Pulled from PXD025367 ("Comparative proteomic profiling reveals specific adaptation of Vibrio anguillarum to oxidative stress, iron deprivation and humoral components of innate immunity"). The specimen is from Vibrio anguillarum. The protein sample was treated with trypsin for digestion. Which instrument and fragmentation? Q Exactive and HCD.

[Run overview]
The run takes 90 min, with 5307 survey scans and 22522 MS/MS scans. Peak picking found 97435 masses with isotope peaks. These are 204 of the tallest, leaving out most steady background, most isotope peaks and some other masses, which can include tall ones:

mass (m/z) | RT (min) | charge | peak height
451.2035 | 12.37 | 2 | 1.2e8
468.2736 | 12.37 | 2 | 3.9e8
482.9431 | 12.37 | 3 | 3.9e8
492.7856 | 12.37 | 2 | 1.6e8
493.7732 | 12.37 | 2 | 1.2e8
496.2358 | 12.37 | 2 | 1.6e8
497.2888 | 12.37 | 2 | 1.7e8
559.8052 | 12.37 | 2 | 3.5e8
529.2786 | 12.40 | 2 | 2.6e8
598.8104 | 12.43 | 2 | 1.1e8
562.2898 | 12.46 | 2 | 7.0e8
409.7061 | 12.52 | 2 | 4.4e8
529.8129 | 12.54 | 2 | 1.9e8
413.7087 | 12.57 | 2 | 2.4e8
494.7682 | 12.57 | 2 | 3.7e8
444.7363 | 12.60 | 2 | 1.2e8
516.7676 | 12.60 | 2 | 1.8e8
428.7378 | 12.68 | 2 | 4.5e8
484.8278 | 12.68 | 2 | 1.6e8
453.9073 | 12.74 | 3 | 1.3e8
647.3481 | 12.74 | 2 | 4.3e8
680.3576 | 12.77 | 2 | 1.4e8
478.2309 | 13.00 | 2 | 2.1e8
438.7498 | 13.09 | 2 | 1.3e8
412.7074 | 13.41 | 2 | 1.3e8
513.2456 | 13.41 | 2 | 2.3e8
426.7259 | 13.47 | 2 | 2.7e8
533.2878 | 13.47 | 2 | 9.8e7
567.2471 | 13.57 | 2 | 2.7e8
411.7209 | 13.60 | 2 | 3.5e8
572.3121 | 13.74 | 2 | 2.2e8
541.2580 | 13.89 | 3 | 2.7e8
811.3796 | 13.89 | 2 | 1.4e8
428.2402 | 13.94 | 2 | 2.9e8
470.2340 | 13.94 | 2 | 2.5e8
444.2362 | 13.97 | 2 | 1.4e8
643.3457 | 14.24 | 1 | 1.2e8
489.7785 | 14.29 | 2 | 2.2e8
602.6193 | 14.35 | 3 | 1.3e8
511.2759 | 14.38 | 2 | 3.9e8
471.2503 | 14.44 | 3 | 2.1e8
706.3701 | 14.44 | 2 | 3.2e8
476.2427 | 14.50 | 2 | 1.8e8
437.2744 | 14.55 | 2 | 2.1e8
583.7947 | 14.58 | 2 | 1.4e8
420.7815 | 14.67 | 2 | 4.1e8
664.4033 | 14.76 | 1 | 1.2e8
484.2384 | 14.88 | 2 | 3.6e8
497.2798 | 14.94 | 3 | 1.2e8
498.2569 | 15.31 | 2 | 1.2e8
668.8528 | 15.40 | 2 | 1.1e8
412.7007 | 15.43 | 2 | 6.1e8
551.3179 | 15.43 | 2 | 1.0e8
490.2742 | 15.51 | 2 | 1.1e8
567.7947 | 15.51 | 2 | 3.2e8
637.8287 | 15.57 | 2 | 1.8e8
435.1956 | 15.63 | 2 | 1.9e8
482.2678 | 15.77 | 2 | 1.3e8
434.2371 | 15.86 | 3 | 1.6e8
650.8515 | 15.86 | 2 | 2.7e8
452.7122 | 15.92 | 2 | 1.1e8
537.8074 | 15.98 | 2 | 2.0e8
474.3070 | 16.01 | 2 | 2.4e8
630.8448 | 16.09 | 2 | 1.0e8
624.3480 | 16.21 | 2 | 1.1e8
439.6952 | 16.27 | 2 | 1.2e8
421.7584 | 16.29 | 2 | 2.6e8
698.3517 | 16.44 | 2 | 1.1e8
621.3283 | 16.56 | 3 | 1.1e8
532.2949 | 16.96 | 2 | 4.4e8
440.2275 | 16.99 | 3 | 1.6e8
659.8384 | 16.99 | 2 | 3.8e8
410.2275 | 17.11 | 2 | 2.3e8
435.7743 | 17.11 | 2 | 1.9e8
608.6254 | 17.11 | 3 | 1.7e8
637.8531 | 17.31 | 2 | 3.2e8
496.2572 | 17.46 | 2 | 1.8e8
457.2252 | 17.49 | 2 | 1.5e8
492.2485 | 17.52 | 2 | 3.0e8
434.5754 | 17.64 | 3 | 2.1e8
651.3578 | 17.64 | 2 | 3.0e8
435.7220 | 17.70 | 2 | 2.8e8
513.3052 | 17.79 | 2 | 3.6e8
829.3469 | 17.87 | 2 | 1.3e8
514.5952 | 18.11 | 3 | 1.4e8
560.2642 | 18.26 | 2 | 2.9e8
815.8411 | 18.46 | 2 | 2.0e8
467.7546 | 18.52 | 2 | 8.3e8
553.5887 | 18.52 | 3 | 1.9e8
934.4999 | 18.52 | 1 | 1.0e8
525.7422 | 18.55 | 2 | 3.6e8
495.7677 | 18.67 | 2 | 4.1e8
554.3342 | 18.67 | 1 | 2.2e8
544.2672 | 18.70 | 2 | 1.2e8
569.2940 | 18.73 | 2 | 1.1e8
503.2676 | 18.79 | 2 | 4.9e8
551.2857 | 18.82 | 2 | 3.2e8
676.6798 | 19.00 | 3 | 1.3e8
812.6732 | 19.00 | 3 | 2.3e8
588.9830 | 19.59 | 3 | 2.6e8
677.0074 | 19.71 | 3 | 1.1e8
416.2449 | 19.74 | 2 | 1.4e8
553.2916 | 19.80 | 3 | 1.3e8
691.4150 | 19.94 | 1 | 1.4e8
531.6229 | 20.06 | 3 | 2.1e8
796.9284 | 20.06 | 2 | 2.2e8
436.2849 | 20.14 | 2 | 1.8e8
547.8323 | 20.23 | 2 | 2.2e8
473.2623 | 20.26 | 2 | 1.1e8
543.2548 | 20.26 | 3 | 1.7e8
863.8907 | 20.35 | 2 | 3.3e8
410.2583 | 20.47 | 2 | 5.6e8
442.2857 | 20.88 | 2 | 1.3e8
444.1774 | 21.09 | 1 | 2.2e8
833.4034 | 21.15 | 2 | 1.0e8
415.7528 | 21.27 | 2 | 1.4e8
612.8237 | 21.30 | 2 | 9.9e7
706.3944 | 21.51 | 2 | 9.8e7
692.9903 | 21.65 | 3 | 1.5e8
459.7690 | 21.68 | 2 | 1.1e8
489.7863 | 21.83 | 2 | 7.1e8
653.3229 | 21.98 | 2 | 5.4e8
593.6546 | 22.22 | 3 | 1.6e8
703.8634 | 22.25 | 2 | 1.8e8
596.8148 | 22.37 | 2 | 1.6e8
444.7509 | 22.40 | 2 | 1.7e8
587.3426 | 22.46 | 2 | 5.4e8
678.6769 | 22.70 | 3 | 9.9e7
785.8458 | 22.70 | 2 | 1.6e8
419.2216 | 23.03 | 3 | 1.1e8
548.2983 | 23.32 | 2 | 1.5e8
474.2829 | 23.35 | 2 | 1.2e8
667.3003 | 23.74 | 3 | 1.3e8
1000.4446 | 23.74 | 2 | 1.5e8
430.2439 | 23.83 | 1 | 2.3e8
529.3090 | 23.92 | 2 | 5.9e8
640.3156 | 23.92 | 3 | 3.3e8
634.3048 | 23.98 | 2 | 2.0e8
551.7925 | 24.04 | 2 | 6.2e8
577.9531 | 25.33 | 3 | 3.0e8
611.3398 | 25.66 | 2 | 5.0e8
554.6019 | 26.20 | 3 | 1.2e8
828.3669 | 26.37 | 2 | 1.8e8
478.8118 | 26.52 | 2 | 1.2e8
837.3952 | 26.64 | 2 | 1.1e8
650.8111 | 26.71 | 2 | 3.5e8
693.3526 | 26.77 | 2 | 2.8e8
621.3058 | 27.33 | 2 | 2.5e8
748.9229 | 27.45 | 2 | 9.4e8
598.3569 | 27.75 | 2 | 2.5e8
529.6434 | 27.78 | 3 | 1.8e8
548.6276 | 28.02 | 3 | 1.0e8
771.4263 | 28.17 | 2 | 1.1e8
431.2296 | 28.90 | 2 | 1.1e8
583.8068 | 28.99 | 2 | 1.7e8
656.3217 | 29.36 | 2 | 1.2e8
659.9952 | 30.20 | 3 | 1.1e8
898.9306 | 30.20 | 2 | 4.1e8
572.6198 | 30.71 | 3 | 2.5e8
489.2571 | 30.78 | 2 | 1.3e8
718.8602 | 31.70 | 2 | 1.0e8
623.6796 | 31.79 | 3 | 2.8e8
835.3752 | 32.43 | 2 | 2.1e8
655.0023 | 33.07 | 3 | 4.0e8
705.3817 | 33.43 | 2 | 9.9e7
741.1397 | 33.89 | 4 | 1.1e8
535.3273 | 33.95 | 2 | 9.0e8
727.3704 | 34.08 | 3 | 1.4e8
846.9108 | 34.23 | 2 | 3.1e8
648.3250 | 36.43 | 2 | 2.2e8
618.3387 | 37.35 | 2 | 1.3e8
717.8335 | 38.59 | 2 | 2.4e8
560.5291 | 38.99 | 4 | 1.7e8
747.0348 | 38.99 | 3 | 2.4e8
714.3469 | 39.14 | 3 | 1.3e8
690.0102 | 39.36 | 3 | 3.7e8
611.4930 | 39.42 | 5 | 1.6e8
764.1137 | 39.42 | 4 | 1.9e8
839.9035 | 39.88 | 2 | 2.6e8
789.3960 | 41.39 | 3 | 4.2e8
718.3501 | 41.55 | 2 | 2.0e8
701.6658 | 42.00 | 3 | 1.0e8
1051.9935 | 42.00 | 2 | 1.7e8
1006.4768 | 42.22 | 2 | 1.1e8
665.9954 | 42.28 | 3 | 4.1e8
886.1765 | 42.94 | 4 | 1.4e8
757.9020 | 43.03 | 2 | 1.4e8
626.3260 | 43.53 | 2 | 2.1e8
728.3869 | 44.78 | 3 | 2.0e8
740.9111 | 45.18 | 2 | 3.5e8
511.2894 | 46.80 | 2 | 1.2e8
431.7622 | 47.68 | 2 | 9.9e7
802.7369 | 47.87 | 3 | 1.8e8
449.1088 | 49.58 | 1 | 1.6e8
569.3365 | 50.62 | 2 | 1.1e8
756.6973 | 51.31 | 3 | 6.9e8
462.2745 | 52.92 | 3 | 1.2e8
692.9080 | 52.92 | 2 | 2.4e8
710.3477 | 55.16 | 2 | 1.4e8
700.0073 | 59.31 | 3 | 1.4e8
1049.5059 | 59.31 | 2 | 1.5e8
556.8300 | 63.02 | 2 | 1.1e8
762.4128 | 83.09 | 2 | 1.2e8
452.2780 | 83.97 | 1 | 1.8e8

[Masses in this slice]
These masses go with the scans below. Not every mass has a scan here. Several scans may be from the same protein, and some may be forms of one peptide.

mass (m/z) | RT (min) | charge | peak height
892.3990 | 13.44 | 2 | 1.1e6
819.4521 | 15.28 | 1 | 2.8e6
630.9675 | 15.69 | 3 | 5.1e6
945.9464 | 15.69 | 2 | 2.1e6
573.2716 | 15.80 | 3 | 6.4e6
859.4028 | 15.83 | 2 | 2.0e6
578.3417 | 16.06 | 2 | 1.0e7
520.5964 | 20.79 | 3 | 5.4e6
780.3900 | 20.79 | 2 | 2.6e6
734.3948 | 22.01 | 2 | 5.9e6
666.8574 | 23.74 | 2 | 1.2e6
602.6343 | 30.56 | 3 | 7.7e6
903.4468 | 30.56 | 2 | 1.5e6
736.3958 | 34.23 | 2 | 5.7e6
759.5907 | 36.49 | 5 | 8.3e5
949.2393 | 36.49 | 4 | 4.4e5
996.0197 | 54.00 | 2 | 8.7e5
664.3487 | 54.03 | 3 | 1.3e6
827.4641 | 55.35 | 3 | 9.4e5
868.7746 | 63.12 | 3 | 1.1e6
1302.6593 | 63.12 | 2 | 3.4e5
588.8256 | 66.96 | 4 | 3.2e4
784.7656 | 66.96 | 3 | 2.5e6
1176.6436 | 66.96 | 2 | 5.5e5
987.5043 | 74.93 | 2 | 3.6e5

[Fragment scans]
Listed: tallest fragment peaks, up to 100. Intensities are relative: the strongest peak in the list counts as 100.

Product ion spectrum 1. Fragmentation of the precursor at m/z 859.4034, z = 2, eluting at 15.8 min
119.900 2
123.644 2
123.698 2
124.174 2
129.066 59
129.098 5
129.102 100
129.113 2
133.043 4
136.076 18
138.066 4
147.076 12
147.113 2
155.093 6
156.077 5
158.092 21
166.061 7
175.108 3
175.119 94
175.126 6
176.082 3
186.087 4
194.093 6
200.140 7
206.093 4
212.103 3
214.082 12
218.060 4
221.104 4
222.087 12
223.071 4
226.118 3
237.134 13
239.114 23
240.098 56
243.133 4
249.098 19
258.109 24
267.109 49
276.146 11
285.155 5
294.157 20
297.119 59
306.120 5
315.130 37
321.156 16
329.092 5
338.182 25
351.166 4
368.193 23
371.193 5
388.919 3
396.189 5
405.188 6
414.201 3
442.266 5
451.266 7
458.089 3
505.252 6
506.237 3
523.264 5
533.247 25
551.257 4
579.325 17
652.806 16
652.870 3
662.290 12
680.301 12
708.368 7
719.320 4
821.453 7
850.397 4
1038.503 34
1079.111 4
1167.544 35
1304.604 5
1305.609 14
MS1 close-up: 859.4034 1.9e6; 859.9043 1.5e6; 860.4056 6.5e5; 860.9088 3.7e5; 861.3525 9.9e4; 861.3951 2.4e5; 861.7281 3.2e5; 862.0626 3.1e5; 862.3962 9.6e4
Ion assignments:
175.119 → y_1 +R
338.182 → y_2 +Y
451.266 → y_3 +I
579.325 → y_4 +Q
708.368 → y_5 +E
821.453 → y_6 +I
1038.503 → y_8 +GC(cam)
1167.544 → y_9 +E
1304.604 → y_10 +H
652.806 → y_10++
258.109 → b_2 +EQ
315.130 → b_3 +G
414.201 → b_4 +V
551.257 → b_5 +H
680.301 → b_6 +E
158.092 → y_1-NH3
321.156 → y_2-NH3
240.098 → b_2-H2O
297.119 → b_3-H2O
396.189 → b_4-H2O
533.247 → b_5-H2O
662.290 → b_6-H2O
523.264 → a_5
850.397 → prec-H2O++
186.087 → internal QG
218.060 → internal GC(cam)
237.134 → internal VH
239.114 → internal HE-CO
243.133 → internal IE
249.098 → internal HE-H2O
267.109 → internal HE
285.155 → internal QGV
294.157 → internal GVH
371.193 → internal IEQ
129.113 → imm R
133.043 → imm C(cam)
136.076 → imm Y
Ranking:
1. EQGVHEGC(cam)IEQIYR - 99%

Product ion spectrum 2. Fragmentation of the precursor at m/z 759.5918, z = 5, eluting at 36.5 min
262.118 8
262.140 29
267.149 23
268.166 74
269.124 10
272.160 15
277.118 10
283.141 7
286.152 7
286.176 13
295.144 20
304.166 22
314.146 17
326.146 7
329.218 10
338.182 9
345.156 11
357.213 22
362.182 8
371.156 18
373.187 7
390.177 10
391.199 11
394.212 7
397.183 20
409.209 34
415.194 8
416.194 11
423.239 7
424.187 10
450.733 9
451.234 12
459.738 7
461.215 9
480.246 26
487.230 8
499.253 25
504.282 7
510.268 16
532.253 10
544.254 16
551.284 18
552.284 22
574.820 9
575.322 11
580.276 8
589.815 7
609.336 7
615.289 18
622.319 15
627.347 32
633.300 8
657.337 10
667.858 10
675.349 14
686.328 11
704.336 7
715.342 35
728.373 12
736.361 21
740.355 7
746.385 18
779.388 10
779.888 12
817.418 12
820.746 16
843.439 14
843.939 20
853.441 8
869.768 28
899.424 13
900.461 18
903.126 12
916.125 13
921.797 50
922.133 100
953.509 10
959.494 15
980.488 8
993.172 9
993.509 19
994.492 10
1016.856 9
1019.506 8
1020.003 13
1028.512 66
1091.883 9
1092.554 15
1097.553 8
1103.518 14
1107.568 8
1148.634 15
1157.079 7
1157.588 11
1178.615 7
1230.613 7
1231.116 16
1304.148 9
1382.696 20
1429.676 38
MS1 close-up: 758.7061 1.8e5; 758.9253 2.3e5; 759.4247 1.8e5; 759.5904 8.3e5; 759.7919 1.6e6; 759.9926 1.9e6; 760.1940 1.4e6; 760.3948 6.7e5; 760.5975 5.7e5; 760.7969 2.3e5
Ion assignments:
262.140 → y_2 +DK
409.209 → y_3 +F
480.246 → y_4 +A
551.284 → y_5 +A
622.319 → y_6 +A
736.361 → y_7 +N
899.424 → y_8 +Y
1103.518 → y_10 +GF
1429.676 → y_14
715.342 → y_14++
779.388 → y_15++ +K
843.439 → y_16++ +K
1028.512 → y_20++
1092.554 → y_21++ +K
1157.079 → y_22++ +E
1230.613 → y_23++ +F
820.746 → y_23+++
1304.148 → y_24++ +F
869.768 → y_24+++
921.797 → y_26+++ +GV
959.494 → y_27+++ +I
993.172 → y_28+++ +T
1016.856 → y_29+++ +A
1097.553 → y_33+++
286.176 → b_3 +ITA
357.213 → b_4 +A
504.282 → b_5 +F
675.349 → b_8 +GGG
746.385 → b_9 +A
817.418 → b_10 +A
391.199 → y_3-H2O
1019.506 → y_20-H2O++
1020.003 → y_20-NH3++
268.166 → b_3-H2O
657.337 → b_8-H2O
728.373 → b_9-H2O
900.461 → b_11-H2O
329.218 → a_4
262.118 → internal FGG
267.149 → internal FF-CO
272.160 → internal TIG
277.118 → internal FE
295.144 → internal FF
304.166 → internal GVF
371.156 → internal PGTD
394.212 → internal VFF
424.187 → internal FFE
451.234 → internal GVFF
499.253 → internal PGTDK
552.284 → internal FFEK
627.347 → internal PGTDKK
779.888 → y_15++ isotope
843.939 → y_16++ isotope
922.133 → y_26+++ isotope
993.509 → y_28+++ isotope
1157.588 → y_22++ isotope
1231.116 → y_23++ isotope
Ranking:
1. ITAAFGGGAATIGVFFEKPGTDKKPGTAGFYNAAAFDK - 99%

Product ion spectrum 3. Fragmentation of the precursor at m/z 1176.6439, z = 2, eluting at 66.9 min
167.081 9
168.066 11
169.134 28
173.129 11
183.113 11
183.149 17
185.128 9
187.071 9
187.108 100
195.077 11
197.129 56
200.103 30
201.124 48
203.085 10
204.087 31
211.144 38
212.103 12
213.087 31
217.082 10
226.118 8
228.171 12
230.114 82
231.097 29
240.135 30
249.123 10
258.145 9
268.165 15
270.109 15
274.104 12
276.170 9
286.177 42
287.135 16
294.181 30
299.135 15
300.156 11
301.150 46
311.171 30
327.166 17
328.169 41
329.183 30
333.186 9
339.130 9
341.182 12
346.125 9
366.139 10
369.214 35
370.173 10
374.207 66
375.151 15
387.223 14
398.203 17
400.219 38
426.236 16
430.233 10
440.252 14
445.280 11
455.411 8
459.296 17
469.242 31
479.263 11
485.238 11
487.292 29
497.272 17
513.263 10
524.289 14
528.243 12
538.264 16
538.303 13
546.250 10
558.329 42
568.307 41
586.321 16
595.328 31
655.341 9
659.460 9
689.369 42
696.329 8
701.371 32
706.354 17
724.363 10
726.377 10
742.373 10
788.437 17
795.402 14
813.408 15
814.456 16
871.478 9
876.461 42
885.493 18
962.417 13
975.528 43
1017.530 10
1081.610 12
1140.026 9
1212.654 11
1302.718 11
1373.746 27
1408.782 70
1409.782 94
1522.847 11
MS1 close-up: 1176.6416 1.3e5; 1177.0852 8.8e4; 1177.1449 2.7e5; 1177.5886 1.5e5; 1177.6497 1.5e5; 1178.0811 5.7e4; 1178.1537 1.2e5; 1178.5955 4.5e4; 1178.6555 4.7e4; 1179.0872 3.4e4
Ion assignments:
294.181 → y_2 +FK
524.289 → y_4 +MV
595.328 → y_5 +A
871.478 → y_7 +YI
1081.610 → y_9 +PL
1212.654 → y_10 +M
1408.782 → y_12 +PV
187.108 → b_2 +SV
286.177 → b_3 +V
387.223 → b_4 +T
586.321 → b_6 +QA
276.170 → y_2-H2O
788.437 → y_14-NH3++
268.165 → b_3-H2O
369.214 → b_4-H2O
497.272 → b_5-H2O
568.307 → b_6-H2O
655.341 → b_7-H2O
742.373 → b_8-H2O
813.408 → b_9-H2O
558.329 → a_6
287.135 → internal QAS
301.150 → internal TQA
311.171 → internal VTQ-H2O
328.169 → internal PVM
329.183 → internal VTQ
374.207 → internal PLY
400.219 → internal VTQA
487.292 → internal PLYI
538.303 → internal PVMPL
689.369 → internal PLYIAM
701.371 → internal PVMPLY
1409.782 → y_12 isotope
Ranking:
1. SVVTQASSAIPVMPLYIAMVFK - 99%

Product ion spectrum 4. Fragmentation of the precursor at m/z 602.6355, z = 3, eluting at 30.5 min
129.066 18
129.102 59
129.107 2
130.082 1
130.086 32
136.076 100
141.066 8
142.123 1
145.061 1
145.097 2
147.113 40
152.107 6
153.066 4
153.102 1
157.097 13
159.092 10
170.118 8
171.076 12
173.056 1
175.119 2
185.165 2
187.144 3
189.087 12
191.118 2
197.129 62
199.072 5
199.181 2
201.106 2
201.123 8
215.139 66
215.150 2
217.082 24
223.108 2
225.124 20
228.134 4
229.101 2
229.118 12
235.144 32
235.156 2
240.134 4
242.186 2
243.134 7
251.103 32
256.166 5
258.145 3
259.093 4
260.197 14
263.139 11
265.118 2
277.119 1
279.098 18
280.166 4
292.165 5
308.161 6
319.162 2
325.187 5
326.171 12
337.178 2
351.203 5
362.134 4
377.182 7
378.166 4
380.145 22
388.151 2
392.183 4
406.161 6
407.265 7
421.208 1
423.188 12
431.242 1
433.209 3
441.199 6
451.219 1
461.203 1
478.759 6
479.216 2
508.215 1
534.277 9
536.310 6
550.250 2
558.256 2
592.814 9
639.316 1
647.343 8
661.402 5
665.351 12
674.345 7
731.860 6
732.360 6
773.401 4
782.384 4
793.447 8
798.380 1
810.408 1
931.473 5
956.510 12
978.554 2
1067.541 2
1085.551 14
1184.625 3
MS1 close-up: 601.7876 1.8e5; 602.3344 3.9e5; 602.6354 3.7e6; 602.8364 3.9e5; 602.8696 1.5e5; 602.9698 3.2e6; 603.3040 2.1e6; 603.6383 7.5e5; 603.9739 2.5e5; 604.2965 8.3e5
Ion assignments:
147.113 → y_1 +K
260.197 → y_2 +L
407.265 → y_3 +F
536.310 → y_4 +E
665.351 → y_5 +E
793.447 → y_6 +K
956.510 → y_7 +Y
478.759 → y_7++
1085.551 → y_8 +E
1184.625 → y_9 +V
592.814 → y_9++
674.345 → y_10++ +Y
731.860 → y_11++ +D
782.384 → y_12++ +T
243.134 → b_2 +EL
129.102 → y_1-H2O
130.086 → y_1-NH3
242.186 → y_2-H2O
647.343 → y_5-H2O
1067.541 → y_8-H2O
534.277 → y_8-H2O++
225.124 → b_2-H2O
326.171 → b_3-H2O
441.199 → b_4-H2O
215.139 → a_2
189.087 → internal TD-CO
199.072 → internal TD-H2O
201.123 → internal VE-CO
217.082 → internal TD
229.118 → internal VE
235.144 → internal YV-CO
240.134 → internal KE-H2O
251.103 → internal DY-CO
258.145 → internal KE
259.093 → internal EE
263.139 → internal YV
277.119 → internal EF
279.098 → internal DY
292.165 → internal YK
362.134 → internal TDY-H2O
378.166 → internal DYV
380.145 → internal TDY
388.151 → internal EEF-H2O
392.183 → internal YVE
406.161 → internal EEF
421.208 → internal EYK
479.216 → internal TDYV
550.250 → internal EYKE
136.076 → imm Y
732.360 → y_11++ isotope
Ranking:
1. ELTDYVEYKEEFLK - 99%

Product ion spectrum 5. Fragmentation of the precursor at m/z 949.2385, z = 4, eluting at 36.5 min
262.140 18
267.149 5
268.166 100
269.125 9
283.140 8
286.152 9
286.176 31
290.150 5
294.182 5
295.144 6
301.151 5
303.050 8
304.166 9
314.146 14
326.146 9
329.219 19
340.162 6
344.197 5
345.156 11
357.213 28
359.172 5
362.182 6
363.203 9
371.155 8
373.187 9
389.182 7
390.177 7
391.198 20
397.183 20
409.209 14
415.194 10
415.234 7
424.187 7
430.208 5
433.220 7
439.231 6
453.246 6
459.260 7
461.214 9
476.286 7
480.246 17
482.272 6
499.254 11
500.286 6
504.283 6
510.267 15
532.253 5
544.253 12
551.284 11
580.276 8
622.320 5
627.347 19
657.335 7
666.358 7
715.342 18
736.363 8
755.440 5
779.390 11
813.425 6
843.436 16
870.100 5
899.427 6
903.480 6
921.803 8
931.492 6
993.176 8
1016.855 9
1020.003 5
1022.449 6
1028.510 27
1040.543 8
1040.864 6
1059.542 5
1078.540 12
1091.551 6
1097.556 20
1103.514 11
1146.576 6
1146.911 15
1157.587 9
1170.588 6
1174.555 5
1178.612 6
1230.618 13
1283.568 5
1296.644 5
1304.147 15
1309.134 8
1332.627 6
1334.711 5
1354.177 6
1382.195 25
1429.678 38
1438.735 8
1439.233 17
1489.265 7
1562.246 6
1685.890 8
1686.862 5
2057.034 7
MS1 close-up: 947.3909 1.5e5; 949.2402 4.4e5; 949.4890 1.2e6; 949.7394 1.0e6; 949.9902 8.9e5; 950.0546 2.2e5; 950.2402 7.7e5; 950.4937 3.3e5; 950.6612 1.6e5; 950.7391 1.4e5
Same neutral mass as scan 2, in a different charge state and at about the same time. The peaks in common include that scan's y_16++, y_20++, y_23++, y_24++, y_26+++, y_28+++, y_29+++ and y_33+++.
Ion assignments:
262.140 → y_2 +DK
409.209 → y_3 +F
480.246 → y_4 +A
551.284 → y_5 +A
622.320 → y_6 +A
736.363 → y_7 +N
899.427 → y_8 +Y
1103.514 → y_10 +GF
1174.555 → y_11 +A
1332.627 → y_13 +GT
1429.678 → y_14 +P
715.342 → y_14++
779.390 → y_15++ +K
843.436 → y_16++ +K
1028.510 → y_20++
1230.618 → y_23++ +FEK
1304.147 → y_24++ +F
1382.195 → y_26++ +GV
921.803 → y_26+++
1438.735 → y_27++ +I
1489.265 → y_28++ +T
993.176 → y_28+++
1016.855 → y_29+++ +A
1040.543 → y_30+++ +A
1059.542 → y_31+++ +G
1078.540 → y_32+++ +G
1097.556 → y_33+++ +G
1146.576 → y_34+++ +F
286.176 → b_3 +ITA
357.213 → b_4 +A
504.283 → b_5 +F
1334.711 → b_15
391.198 → y_3-H2O
1020.003 → y_20-NH3++
268.166 → b_3-H2O
657.335 → b_8-H2O
329.219 → a_4
476.286 → a_5
267.149 → internal FF-CO
290.150 → internal AAF
295.144 → internal FF
301.151 → internal GAAT
304.166 → internal GVF
371.155 → internal PGTD
424.187 → internal FFE
499.254 → internal PGTDK
627.347 → internal PGTDKK
1146.911 → y_34+++ isotope
1439.233 → y_27++ isotope
Ranking:
1. ITAAFGGGAATIGVFFEKPGTDKKPGTAGFYNAAAFDK - 99%

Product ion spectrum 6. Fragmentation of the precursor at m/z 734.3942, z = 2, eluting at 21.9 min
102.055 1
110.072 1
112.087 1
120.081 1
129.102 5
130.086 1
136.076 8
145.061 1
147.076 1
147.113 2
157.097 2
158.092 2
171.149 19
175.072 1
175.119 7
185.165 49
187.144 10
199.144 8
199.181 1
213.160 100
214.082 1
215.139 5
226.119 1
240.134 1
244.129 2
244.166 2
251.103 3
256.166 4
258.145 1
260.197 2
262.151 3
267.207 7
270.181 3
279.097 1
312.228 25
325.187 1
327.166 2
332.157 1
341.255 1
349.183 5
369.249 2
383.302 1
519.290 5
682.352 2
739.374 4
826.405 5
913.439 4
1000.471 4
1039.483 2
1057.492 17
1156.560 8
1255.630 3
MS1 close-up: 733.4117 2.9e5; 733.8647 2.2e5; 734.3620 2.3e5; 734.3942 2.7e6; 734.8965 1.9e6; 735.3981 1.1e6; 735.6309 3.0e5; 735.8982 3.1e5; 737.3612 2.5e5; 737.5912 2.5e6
Ion assignments:
175.119 → y_1 +R
262.151 → y_2 +S
349.183 → y_3 +S
519.290 → y_5 +GL
682.352 → y_6 +Y
739.374 → y_7 +G
826.405 → y_8 +S
913.439 → y_9 +S
1000.471 → y_10 +S
1057.492 → y_11 +G
1156.560 → y_12 +V
1255.630 → y_13 +V
213.160 → b_2 +VL
312.228 → b_3 +V
158.092 → y_1-NH3
332.157 → y_3-NH3
1039.483 → y_11-H2O
185.165 → a_2
129.102 → internal VG-CO
145.061 → internal GS
147.076 → internal SS-CO
157.097 → internal VG
171.149 → internal VV-CO
175.072 → internal SS
199.144 → internal VV
226.119 → internal VGS-H2O
240.134 → internal GLS-H2O
244.129 → internal VGS
256.166 → internal VVG
258.145 → internal GLS
369.249 → internal LVVG
112.087 → imm R-NH3
136.076 → imm Y
Ranking:
1. VLVVGSSSGYGLSSR - 99%

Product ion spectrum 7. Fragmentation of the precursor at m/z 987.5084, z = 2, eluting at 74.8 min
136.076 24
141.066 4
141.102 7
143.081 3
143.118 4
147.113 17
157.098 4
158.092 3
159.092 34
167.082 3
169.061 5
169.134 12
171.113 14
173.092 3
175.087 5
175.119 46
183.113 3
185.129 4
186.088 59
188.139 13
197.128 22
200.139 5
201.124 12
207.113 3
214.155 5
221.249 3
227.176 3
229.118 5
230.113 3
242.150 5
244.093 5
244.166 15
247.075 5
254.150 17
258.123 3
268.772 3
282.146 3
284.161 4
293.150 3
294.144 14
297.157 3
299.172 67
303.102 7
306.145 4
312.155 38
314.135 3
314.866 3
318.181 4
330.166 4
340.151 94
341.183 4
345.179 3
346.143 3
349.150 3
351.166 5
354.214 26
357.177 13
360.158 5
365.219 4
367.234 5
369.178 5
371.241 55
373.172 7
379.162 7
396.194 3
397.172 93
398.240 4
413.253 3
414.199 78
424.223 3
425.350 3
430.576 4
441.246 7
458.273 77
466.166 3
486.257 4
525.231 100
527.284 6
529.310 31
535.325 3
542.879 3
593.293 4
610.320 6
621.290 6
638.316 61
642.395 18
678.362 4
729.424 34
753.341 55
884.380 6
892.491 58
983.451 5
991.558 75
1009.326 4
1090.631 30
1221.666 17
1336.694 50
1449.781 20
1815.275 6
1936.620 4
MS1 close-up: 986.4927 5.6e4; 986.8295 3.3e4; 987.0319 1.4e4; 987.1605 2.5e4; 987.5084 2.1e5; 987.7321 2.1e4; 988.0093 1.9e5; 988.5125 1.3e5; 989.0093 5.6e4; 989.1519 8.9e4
Ion assignments:
175.119 → y_1 +R
371.241 → y_3 +PV
458.273 → y_4 +S
529.310 → y_5 +A
642.395 → y_6 +L
729.424 → y_7 +S
892.491 → y_8 +Y
991.558 → y_9 +V
1090.631 → y_10 +V
1221.666 → y_11 +M
1336.694 → y_12 +D
1449.781 → y_13 +I
340.151 → b_3 +(pyro)-QDL
397.172 → b_4 +G
525.231 → b_5 +Q
638.316 → b_6 +I
753.341 → b_7 +D
884.380 → b_8 +M
983.451 → b_9 +V
158.092 → y_1-NH3
354.214 → y_3-NH3
441.246 → y_4-NH3
379.162 → b_4-H2O
621.290 → b_6-NH3
312.155 → a_3
369.178 → a_4
610.320 → a_6
143.118 → internal LG-CO
169.134 → internal PV-CO
171.113 → internal LG
183.113 → internal SL-H2O
185.129 → internal LA
186.088 → internal GQ
197.128 → internal PV
201.124 → internal SL
214.155 → internal QI-CO
229.118 → internal DL
242.150 → internal QI
247.075 → internal DM
284.161 → internal SPV
299.172 → internal LGQ
346.143 → internal DMV
357.177 → internal QID
360.158 → internal IDM
414.199 → internal DLGQ
136.076 → imm Y
Ranking:
1. (pyro)-QDLGQIDMVVYSLASPVR - 99%

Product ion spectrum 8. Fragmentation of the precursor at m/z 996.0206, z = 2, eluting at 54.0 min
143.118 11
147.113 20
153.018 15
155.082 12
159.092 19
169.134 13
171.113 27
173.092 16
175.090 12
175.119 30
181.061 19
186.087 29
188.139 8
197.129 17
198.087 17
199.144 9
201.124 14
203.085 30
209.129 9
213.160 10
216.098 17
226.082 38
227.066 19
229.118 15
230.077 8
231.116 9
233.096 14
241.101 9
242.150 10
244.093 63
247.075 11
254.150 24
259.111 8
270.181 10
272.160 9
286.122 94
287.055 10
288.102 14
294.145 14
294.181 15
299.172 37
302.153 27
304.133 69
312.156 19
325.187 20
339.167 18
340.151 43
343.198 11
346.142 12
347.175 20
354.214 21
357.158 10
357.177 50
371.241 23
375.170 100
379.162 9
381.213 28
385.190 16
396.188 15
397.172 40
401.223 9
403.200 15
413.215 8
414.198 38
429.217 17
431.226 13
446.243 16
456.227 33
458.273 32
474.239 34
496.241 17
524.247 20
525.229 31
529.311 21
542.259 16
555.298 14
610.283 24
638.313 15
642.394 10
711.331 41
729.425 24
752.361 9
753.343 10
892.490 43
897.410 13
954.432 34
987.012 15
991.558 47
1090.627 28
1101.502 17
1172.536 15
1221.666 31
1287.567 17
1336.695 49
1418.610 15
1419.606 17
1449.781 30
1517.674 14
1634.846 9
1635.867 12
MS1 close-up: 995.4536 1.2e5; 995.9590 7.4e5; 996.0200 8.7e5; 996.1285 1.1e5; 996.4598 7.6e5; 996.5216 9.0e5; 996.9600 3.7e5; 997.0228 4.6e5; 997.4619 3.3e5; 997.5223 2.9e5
Relative to scan 7, the neutral mass is about 17.02 Da heavier. Shared peaks include that scan's y_6, y_7, y_8, y_9, y_10, y_11, y_12 and y_13. Moved by the same mass: that scan's b_3 to 357.177, b_4 to 414.198, b_5 to 542.259.
Ion assignments:
175.119 → y_1 +R
371.241 → y_3 +PV
458.273 → y_4 +S
529.311 → y_5 +A
642.394 → y_6 +L
729.425 → y_7 +S
892.490 → y_8 +Y
991.558 → y_9 +V
1090.627 → y_10 +V
1221.666 → y_11 +M
1336.695 → y_12 +D
1449.781 → y_13 +I
1634.846 → y_15 +GQ
244.093 → b_2 +QD
357.177 → b_3 +L
414.198 → b_4 +G
542.259 → b_5 +Q
354.214 → y_3-NH3
226.082 → b_2-H2O
227.066 → b_2-NH3
339.167 → b_3-H2O
340.151 → b_3-NH3
396.188 → b_4-H2O
397.172 → b_4-NH3
524.247 → b_5-H2O
525.229 → b_5-NH3
638.313 → b_6-NH3
752.361 → b_7-H2O
753.343 → b_7-NH3
216.098 → a_2
987.012 → prec-H2O++
254.150 → internal SLA-H2O
272.160 → internal SLA
299.172 → internal LGQ
346.142 → internal DMV
Ranking:
1. QDLGQIDMVVYSLASPVR - 99%
Probably co-isolated: ATMAVVMDAFGWTNDSFK (2+), giving y_1 147.113, b_2 173.092, y_2 294.181, b_3 304.133, b_4 375.170, y_3 381.213, b_5 474.239, y_4 496.241, y_5 610.283, y_6 711.331, y_7 897.410, y_8 954.432, y_9 1101.502, y_10 1172.536, y_11 1287.567, y_12 1418.610, y_13 1517.674

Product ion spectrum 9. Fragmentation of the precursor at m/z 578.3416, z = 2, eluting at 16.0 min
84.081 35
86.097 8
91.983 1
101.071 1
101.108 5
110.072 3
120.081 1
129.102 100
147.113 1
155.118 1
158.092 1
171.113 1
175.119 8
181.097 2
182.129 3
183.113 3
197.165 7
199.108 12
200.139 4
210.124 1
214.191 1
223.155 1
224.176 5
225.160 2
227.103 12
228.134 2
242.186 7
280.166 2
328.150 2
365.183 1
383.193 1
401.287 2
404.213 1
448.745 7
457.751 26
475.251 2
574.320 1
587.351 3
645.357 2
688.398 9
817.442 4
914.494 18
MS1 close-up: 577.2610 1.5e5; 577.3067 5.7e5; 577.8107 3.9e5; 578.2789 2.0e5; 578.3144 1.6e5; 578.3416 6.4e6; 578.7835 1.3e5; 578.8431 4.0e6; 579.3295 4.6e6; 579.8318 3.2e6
Ion assignments:
175.119 → y_1 +R
401.287 → y_3 +LI
587.351 → y_5 +GE
688.398 → y_6 +T
817.442 → y_7 +E
914.494 → y_8 +P
457.751 → y_8++
242.186 → b_2 +KL
158.092 → y_1-NH3
448.745 → y_8-H2O++
224.176 → b_2-H2O
225.160 → b_2-NH3
101.108 → a_1
214.191 → a_2
328.150 → internal PET
84.081 → imm K-NH3
86.097 → imm L/I
Ranking:
1. KLPETGELIR - 99%
Probably co-isolated: QVATLAVAGAEK (2+), giving y_1 147.113, b_2 228.134, y_4 404.213, y_5 475.251, y_6 574.320, y_7 645.357

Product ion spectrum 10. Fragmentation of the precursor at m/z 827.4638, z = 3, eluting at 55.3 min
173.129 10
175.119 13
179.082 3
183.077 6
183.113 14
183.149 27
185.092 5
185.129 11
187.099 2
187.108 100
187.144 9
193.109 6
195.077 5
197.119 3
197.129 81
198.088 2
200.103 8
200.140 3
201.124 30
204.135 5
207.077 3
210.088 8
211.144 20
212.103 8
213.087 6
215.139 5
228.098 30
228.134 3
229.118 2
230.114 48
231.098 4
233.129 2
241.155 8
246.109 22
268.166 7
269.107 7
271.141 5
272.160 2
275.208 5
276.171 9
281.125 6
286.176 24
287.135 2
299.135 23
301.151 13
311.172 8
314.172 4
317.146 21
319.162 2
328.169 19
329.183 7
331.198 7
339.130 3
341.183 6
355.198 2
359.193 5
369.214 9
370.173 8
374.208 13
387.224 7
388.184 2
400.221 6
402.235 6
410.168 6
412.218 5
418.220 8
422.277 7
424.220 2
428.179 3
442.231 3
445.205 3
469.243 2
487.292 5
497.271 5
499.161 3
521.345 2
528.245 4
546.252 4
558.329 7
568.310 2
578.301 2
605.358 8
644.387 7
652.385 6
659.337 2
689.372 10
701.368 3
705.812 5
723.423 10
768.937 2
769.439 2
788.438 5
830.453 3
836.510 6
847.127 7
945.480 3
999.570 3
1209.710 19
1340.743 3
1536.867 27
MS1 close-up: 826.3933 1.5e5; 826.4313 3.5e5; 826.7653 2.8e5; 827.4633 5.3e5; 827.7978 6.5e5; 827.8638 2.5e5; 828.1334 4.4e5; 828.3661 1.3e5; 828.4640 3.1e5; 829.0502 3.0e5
Compared with scan 3, this peptide measures about 128.10 Da heavier. Recurring here: that scan's b_2, b_3 and b_4. Shifted by that mass: scan 3's y_2 to 422.277 (y_3 here), y_4 to 652.385 (y_5 here), y_5 to 723.423 (y_6 here), y_7 to 999.570 (y_8 here), y_9 to 1209.710 (y_10 here).
Ion assignments:
275.208 → y_2 +KK
422.277 → y_3 +F
521.345 → y_4 +V
652.385 → y_5 +M
723.423 → y_6 +A
836.510 → y_7 +I
999.570 → y_8 +Y
1209.710 → y_10 +PL
605.358 → y_10++
1340.743 → y_11 +M
1536.867 → y_13 +PV
768.937 → y_13++
187.108 → b_2 +SV
286.176 → b_3 +V
387.224 → b_4 +T
268.166 → b_3-H2O
369.214 → b_4-H2O
497.271 → b_5-H2O
568.310 → b_6-H2O
228.098 → internal ASS-H2O
246.109 → internal ASS
272.160 → internal SAI
287.135 → internal QAS
301.151 → internal TQA
311.172 → internal VTQ-H2O
317.146 → internal ASSA
328.169 → internal PVM
329.183 → internal VTQ
359.193 → internal SSAI
374.208 → internal PLY
388.184 → internal TQAS
400.221 → internal VTQA
487.292 → internal PLYI
558.329 → internal PLYIA
689.372 → internal PLYIAM
701.368 → internal PVMPLY
769.439 → y_13++ isotope
Ranking:
1. SVVTQASSAIPVMPLYIAMVFKK - 99%

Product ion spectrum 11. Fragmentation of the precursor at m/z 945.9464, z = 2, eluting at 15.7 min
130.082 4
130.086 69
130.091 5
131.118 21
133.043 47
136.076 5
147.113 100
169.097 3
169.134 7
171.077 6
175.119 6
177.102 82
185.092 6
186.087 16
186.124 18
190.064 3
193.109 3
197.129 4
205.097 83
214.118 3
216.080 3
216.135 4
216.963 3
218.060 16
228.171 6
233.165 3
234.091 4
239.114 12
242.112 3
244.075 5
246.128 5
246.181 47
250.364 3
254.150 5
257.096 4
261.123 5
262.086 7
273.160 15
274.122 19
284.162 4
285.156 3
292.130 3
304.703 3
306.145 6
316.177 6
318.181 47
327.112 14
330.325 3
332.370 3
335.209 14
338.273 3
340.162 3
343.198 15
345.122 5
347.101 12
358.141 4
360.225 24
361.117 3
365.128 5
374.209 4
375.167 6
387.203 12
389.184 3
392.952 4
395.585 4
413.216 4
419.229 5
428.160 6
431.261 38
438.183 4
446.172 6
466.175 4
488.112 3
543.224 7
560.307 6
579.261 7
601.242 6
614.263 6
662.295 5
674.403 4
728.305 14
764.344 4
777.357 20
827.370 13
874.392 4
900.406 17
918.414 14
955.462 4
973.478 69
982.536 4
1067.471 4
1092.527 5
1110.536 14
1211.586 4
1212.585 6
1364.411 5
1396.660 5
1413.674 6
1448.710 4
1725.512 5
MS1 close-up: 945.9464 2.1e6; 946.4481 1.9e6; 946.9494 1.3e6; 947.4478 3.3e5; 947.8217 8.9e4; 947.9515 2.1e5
Ion assignments:
147.113 → y_1 +K
246.181 → y_2 +V
360.225 → y_3 +N
431.261 → y_4 +A
560.307 → y_5 +E
777.357 → y_7 +GC(cam)
973.478 → y_9 +PV
1110.536 → y_10 +H
1211.586 → y_11 +T
1413.674 → y_13 +TT
205.097 → b_2 +GF
318.181 → b_3 +I
579.261 → b_5 +C(cam)T
918.414 → b_8 +TTH
130.086 → y_1-NH3
228.171 → y_2-H2O
343.198 → y_3-NH3
955.462 → y_9-H2O
1092.527 → y_10-H2O
1396.660 → y_13-NH3
662.295 → b_6-H2O
900.406 → b_8-H2O
177.102 → a_2
169.134 → internal PV-CO
186.087 → internal AN
186.124 → internal NV-CO
190.064 → internal GC(cam)-CO
197.129 → internal PV
214.118 → internal NV
218.060 → internal GC(cam)
234.091 → internal C(cam)T-CO
239.114 → internal TH
244.075 → internal C(cam)T-H2O
246.128 → internal IC(cam)-CO
254.150 → internal PVG
262.086 → internal C(cam)T
274.122 → internal IC(cam)
285.156 → internal ANV
340.162 → internal TTH
347.101 → internal GC(cam)E
361.117 → internal C(cam)EA
375.167 → internal IC(cam)T
446.172 → internal VGC(cam)E
543.224 → internal PVGC(cam)E
614.263 → internal PVGC(cam)EA
133.043 → imm C(cam)
1212.585 → y_11 isotope
Ranking:
1. GFIC(cam)TTTHPVGC(cam)EANVK - 99%

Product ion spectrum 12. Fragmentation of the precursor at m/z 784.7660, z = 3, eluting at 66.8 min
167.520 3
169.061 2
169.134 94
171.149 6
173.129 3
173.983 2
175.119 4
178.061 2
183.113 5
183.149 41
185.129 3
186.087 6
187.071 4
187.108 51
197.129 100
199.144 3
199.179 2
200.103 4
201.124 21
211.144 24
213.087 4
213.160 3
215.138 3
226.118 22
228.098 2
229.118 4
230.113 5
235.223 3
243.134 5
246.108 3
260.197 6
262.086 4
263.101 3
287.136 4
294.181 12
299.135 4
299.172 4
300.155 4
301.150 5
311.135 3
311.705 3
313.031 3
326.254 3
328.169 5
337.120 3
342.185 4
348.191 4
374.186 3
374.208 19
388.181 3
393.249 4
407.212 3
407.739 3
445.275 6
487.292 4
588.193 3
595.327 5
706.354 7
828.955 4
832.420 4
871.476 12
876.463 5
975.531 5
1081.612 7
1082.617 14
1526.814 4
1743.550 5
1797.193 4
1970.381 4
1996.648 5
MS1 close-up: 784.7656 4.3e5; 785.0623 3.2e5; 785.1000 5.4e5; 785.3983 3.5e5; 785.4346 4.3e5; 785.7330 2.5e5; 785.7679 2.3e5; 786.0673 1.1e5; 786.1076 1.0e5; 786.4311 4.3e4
Same neutral mass as scan 3, in a different charge state and at about the same time. The peaks in common include scan 3's b_2, y_2, y_5, y_7 and y_9.
Ion assignments:
294.181 → y_2 +FK
393.249 → y_3 +V
197.129 → y_3++
595.327 → y_5 +AM
871.476 → y_7 +YI
1081.612 → y_9 +PL
187.108 → b_2 +SV
228.098 → internal ASS-H2O
246.108 → internal ASS
287.136 → internal QAS
301.150 → internal TQA
328.169 → internal PVM
342.185 → internal MPL
348.191 → internal YIA
374.208 → internal PLY
388.181 → internal TQAS
487.292 → internal PLYI
Ranking:
1. SVVTQASSAIPVMPLYIAMVFK - 90%

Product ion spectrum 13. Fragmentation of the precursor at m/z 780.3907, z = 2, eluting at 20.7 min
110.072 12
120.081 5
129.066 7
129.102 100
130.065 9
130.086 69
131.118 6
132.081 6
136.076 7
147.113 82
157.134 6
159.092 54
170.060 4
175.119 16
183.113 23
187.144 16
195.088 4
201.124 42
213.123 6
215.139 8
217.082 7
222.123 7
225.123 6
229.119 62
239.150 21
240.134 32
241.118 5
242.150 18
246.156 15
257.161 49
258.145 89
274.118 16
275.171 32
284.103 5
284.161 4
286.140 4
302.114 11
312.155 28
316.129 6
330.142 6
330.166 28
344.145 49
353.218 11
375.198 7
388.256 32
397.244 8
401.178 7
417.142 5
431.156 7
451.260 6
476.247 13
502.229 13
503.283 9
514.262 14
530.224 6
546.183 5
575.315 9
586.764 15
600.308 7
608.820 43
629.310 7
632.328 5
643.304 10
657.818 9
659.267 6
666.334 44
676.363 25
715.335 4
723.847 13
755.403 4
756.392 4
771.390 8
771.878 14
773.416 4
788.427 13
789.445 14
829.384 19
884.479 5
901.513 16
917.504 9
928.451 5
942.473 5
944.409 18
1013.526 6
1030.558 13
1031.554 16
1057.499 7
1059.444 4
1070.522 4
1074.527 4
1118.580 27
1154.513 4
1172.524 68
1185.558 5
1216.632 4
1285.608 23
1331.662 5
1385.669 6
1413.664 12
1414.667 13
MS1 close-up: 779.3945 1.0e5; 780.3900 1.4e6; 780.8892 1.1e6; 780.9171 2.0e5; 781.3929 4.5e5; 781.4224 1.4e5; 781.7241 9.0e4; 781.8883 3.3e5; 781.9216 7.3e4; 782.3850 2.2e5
Ion assignments:
147.113 → y_1 +K
275.171 → y_2 +Q
388.256 → y_3 +I
503.283 → y_4 +D
632.328 → y_5 +E
788.427 → y_6 +R
901.513 → y_7 +L
451.260 → y_7++
1030.558 → y_8 +E
1216.632 → y_9 +W
608.820 → y_9++
1331.662 → y_10 +D
666.334 → y_10++
723.847 → y_11++ +D
229.119 → b_2 +LD
344.145 → b_3 +D
530.224 → b_4 +W
659.267 → b_5 +E
928.451 → b_7 +LR
1057.499 → b_8 +E
1172.524 → b_9 +D
586.764 → b_9++
1285.608 → b_10 +I
643.304 → b_10++
1413.664 → b_11 +Q
129.102 → y_1-H2O
130.086 → y_1-NH3
257.161 → y_2-H2O
258.145 → y_2-NH3
884.479 → y_7-NH3
1013.526 → y_8-NH3
600.308 → y_9-NH3++
657.818 → y_10-NH3++
715.335 → y_11-NH3++
1154.513 → b_9-H2O
201.124 → a_2
502.229 → a_4
1385.669 → a_11
771.390 → prec-H2O++
771.878 → prec-NH3++
242.150 → internal IQ
274.118 → internal DW-CO
302.114 → internal DW
316.129 → internal WE
401.178 → internal RED
417.142 → internal DDW
431.156 → internal DWE
514.262 → internal LRED
546.183 → internal DDWE
159.092 → imm W
1031.554 → y_8 isotope
1414.667 → b_11 isotope
Ranking:
1. LDDWELREDIQK - 99%

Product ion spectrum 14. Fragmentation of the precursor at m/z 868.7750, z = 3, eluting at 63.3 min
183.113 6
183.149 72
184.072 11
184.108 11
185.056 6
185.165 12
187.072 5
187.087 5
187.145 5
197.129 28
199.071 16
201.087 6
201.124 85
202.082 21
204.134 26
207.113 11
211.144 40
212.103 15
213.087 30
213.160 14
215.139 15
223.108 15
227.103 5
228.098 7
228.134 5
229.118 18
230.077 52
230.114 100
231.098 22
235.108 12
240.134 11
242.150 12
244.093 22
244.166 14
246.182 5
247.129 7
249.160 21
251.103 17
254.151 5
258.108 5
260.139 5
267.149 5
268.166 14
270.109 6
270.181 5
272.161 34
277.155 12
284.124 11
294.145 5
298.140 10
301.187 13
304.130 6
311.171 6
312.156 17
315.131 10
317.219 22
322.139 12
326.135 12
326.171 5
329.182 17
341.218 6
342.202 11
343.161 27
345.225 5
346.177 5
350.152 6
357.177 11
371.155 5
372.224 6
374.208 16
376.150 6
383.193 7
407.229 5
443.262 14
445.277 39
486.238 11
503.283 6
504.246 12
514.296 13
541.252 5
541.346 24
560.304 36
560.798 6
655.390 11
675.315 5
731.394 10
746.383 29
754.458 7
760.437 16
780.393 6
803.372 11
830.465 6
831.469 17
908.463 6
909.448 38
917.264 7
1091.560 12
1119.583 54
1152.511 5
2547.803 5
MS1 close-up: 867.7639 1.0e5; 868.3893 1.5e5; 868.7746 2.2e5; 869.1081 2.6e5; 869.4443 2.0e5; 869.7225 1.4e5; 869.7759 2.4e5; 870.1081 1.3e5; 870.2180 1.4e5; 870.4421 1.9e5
Ion assignments:
204.134 → y_2 +GK
317.219 → y_3 +L
445.277 → y_5 +GA
560.304 → y_6 +D
746.383 → y_7 +W
909.448 → y_8 +Y
1119.583 → y_10 +PI
201.124 → b_2 +TV
272.161 → b_3 +A
183.113 → b_2-H2O
254.151 → b_3-H2O
504.246 → b_5-H2O
780.393 → b_7-H2O
244.166 → a_3
242.150 → internal GAL
244.093 → internal DGA
304.130 → internal AYS-H2O
322.139 → internal AYS
357.177 → internal DGAL
374.208 → internal PIY
675.315 → internal PIYWD
Ranking:
1. TVAYSYIGTELTWPIYWDGALGK - 90%

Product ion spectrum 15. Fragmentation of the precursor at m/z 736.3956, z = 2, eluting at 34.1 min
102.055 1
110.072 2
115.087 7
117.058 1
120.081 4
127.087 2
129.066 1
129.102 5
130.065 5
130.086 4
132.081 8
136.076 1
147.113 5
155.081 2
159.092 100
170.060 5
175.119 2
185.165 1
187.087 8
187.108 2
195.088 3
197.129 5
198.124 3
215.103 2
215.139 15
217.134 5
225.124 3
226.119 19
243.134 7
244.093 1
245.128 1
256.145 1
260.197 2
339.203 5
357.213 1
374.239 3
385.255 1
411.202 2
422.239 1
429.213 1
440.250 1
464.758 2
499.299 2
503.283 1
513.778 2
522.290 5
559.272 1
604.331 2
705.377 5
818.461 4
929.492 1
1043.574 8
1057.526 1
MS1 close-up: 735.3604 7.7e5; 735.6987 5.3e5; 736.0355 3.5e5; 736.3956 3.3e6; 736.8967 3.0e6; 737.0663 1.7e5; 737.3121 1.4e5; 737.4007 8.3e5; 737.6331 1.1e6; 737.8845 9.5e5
Ion assignments:
147.113 → y_1 +K
260.197 → y_2 +L
374.239 → y_3 +N
503.283 → y_4 +E
604.331 → y_5 +T
705.377 → y_6 +T
818.461 → y_7 +I
1043.574 → y_9 +PQ
522.290 → y_9++
243.134 → b_2 +EL
429.213 → b_3 +W
129.102 → y_1-H2O
130.086 → y_1-NH3
357.213 → y_3-NH3
929.492 → y_8-NH3
464.758 → y_8-H2O++
513.778 → y_9-NH3++
225.124 → b_2-H2O
411.202 → b_3-H2O
102.055 → a_1
215.139 → a_2
198.124 → internal PQ-CO
226.119 → internal PQ
244.093 → internal EN
339.203 → internal PQI
440.250 → internal PQIT
159.092 → imm W
Ranking:
1. ELWPQITTENLK - 99%

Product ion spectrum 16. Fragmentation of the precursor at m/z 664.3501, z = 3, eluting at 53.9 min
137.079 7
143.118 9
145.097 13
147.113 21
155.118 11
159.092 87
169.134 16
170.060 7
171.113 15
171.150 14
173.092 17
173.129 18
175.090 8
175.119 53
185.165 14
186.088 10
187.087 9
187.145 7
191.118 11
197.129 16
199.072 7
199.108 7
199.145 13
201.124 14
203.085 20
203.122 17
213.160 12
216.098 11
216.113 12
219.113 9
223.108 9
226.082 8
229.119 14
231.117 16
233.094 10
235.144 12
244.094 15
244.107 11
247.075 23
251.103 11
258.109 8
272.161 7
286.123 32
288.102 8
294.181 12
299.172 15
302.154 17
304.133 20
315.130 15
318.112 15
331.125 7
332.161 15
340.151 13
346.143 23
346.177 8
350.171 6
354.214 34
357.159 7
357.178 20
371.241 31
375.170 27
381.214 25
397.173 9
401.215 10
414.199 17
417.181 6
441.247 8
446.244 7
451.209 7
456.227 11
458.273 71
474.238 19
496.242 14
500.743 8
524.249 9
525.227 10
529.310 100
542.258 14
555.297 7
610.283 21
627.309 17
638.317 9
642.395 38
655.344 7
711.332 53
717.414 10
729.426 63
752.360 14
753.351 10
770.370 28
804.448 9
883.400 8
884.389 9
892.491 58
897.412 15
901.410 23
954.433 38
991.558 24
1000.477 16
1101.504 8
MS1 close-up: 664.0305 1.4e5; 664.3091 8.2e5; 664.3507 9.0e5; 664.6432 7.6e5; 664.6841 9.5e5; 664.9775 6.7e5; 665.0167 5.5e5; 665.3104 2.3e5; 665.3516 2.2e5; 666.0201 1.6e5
The same neutral mass as scan 8, in a different charge state and at about the same time. Recurring here: scan 8's y_1, y_3, y_4, y_5, y_6, y_7, y_8 and y_9.
Ion assignments:
175.119 → y_1 +R
371.241 → y_3 +PV
458.273 → y_4 +S
529.310 → y_5 +A
642.395 → y_6 +L
729.426 → y_7 +S
892.491 → y_8 +Y
991.558 → y_9 +V
244.094 → b_2 +QD
357.178 → b_3 +L
414.199 → b_4 +G
542.258 → b_5 +Q
655.344 → b_6 +I
770.370 → b_7 +D
901.410 → b_8 +M
1000.477 → b_9 +V
354.214 → y_3-NH3
441.247 → y_4-NH3
226.082 → b_2-H2O
340.151 → b_3-NH3
397.173 → b_4-NH3
524.249 → b_5-H2O
525.227 → b_5-NH3
638.317 → b_6-NH3
752.360 → b_7-H2O
883.400 → b_8-H2O
884.389 → b_8-NH3
216.098 → a_2
143.118 → internal LG-CO
169.134 → internal PV-CO
171.113 → internal LG
171.150 → internal VV-CO
173.129 → internal SL-CO
186.088 → internal GQ
197.129 → internal PV
199.145 → internal VV
201.124 → internal SL
203.122 → internal MV-CO
223.108 → internal YS-CO
229.119 → internal DL
231.117 → internal MV
233.094 → internal YS-H2O
247.075 → internal DM
251.103 → internal YS
272.161 → internal SLA
299.172 → internal LGQ
332.161 → internal VYS-H2O
346.143 → internal DMV
350.171 → internal VYS
Ranking:
1. QDLGQIDMVVYSLASPVR - 99%
Probably co-isolated: ATMAVVMDAFGWTNDSFK (3+), giving y_1 147.113, b_2 173.092, y_2 294.181, b_3 304.133, b_4 375.170, y_3 381.214, b_5 474.238, y_4 496.242, y_5 610.283, y_6 711.332, y_7 897.412, y_8 954.433, y_9 1101.504

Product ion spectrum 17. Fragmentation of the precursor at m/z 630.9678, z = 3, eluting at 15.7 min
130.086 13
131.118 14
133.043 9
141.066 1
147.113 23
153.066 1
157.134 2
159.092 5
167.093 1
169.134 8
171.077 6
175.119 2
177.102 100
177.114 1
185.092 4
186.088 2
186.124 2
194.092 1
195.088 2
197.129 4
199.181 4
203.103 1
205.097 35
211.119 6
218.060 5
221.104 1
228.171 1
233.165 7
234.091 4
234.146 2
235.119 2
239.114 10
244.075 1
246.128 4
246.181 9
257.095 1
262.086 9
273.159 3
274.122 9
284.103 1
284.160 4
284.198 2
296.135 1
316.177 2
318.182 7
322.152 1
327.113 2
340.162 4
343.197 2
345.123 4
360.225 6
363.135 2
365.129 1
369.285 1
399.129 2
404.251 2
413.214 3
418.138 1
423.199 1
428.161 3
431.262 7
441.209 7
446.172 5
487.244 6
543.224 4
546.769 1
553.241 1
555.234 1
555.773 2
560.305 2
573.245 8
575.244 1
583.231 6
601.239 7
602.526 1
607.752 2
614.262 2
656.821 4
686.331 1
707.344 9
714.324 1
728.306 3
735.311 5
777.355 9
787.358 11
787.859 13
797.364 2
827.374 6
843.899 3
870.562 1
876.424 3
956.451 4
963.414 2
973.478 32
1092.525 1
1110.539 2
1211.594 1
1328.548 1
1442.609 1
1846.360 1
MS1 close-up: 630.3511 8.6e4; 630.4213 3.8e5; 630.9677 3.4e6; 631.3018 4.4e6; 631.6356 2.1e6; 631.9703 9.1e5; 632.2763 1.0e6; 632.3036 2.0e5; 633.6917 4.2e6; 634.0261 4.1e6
The same neutral mass as scan 11, at another charge and at about the same time. Shared peaks include that scan's y_2, y_3, y_4, y_5, y_7, y_9, y_10 and y_11.
Ion assignments:
147.113 → y_1 +K
246.181 → y_2 +V
360.225 → y_3 +N
431.262 → y_4 +A
560.305 → y_5 +E
777.355 → y_7 +GC(cam)
876.424 → y_8 +V
973.478 → y_9 +P
487.244 → y_9++
1110.539 → y_10 +H
555.773 → y_10++
1211.594 → y_11 +T
656.821 → y_12++ +T
707.344 → y_13++ +T
787.358 → y_14++ +C(cam)
843.899 → y_15++ +I
205.097 → b_2 +GF
318.182 → b_3 +I
130.086 → y_1-NH3
228.171 → y_2-H2O
343.197 → y_3-NH3
956.451 → y_9-NH3
1092.525 → y_10-H2O
546.769 → y_10-H2O++
1442.609 → b_13-H2O
177.102 → a_2
169.134 → internal PV-CO
185.092 → internal TT-H2O
186.088 → internal AN
197.129 → internal PV
203.103 → internal TT
211.119 → internal TH-CO
218.060 → internal GC(cam)
221.104 → internal TH-H2O
234.091 → internal C(cam)T-CO
235.119 → internal HP
239.114 → internal TH
244.075 → internal C(cam)T-H2O
246.128 → internal IC(cam)-CO
262.086 → internal C(cam)T
274.122 → internal IC(cam)
322.152 → internal TTH-H2O
340.162 → internal TTH
345.123 → internal C(cam)TT-H2O
363.135 → internal C(cam)TT
418.138 → internal GC(cam)EA
441.209 → internal TTTH
446.172 → internal VGC(cam)E
543.224 → internal PVGC(cam)E
614.262 → internal PVGC(cam)EA
133.043 → imm C(cam)
787.859 → y_14++ isotope
Ranking:
1. GFIC(cam)TTTHPVGC(cam)EANVK - 99%

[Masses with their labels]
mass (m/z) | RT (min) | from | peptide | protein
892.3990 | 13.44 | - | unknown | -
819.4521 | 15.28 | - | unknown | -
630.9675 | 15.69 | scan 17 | GFIC(cam)TTTHPVGC(cam)EANVK | fabV
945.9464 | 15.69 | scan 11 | GFIC(cam)TTTHPVGC(cam)EANVK | fabV
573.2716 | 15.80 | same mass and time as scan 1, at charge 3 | EQGVHEGC(cam)IEQIYR | fabV
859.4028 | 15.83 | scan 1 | EQGVHEGC(cam)IEQIYR | fabV
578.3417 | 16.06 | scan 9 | KLPETGELIR | fabV
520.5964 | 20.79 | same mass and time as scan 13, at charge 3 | LDDWELREDIQK | fabV
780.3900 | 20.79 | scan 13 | LDDWELREDIQK | fabV
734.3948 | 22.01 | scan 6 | VLVVGSSSGYGLSSR | fabV
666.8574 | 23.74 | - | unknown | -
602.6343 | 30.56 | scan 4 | ELTDYVEYKEEFLK | fabV
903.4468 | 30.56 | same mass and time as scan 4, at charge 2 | ELTDYVEYKEEFLK | fabV
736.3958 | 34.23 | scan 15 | ELWPQITTENLK | fabV
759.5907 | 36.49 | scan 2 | ITAAFGGGAATIGVFFEKPGTDKKPGTAGFYNAAAFDK | fabV
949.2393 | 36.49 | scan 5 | ITAAFGGGAATIGVFFEKPGTDKKPGTAGFYNAAAFDK | fabV
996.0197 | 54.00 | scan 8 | QDLGQIDMVVYSLASPVR | fabV
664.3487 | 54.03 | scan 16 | QDLGQIDMVVYSLASPVR | fabV
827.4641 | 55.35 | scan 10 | SVVTQASSAIPVMPLYIAMVFKK | fabV
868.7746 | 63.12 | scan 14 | TVAYSYIGTELTWPIYWDGALGK | fabV
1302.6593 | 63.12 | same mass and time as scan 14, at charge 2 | TVAYSYIGTELTWPIYWDGALGK | fabV
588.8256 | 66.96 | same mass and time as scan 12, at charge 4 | SVVTQASSAIPVMPLYIAMVFK | fabV
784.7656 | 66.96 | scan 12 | SVVTQASSAIPVMPLYIAMVFK | fabV
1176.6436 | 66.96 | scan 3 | SVVTQASSAIPVMPLYIAMVFK | fabV
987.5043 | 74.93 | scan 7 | (pyro)-QDLGQIDMVVYSLASPVR | fabV

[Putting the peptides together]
- Scans 1, 2, 3, 4, 5, 6, 7, 8, 9, 10, 11, 12, 13, 14, 15, 16 and 17: 12 peptides of Enoyl-[acyl-carrier-protein] reductase [NADH] (fabV, A0A191W4L6). These scans cover residues 9-25, 44-96, 127-154, 220-242, 272-294, 297-310, 334-345 and 349-374 of its 400 residues.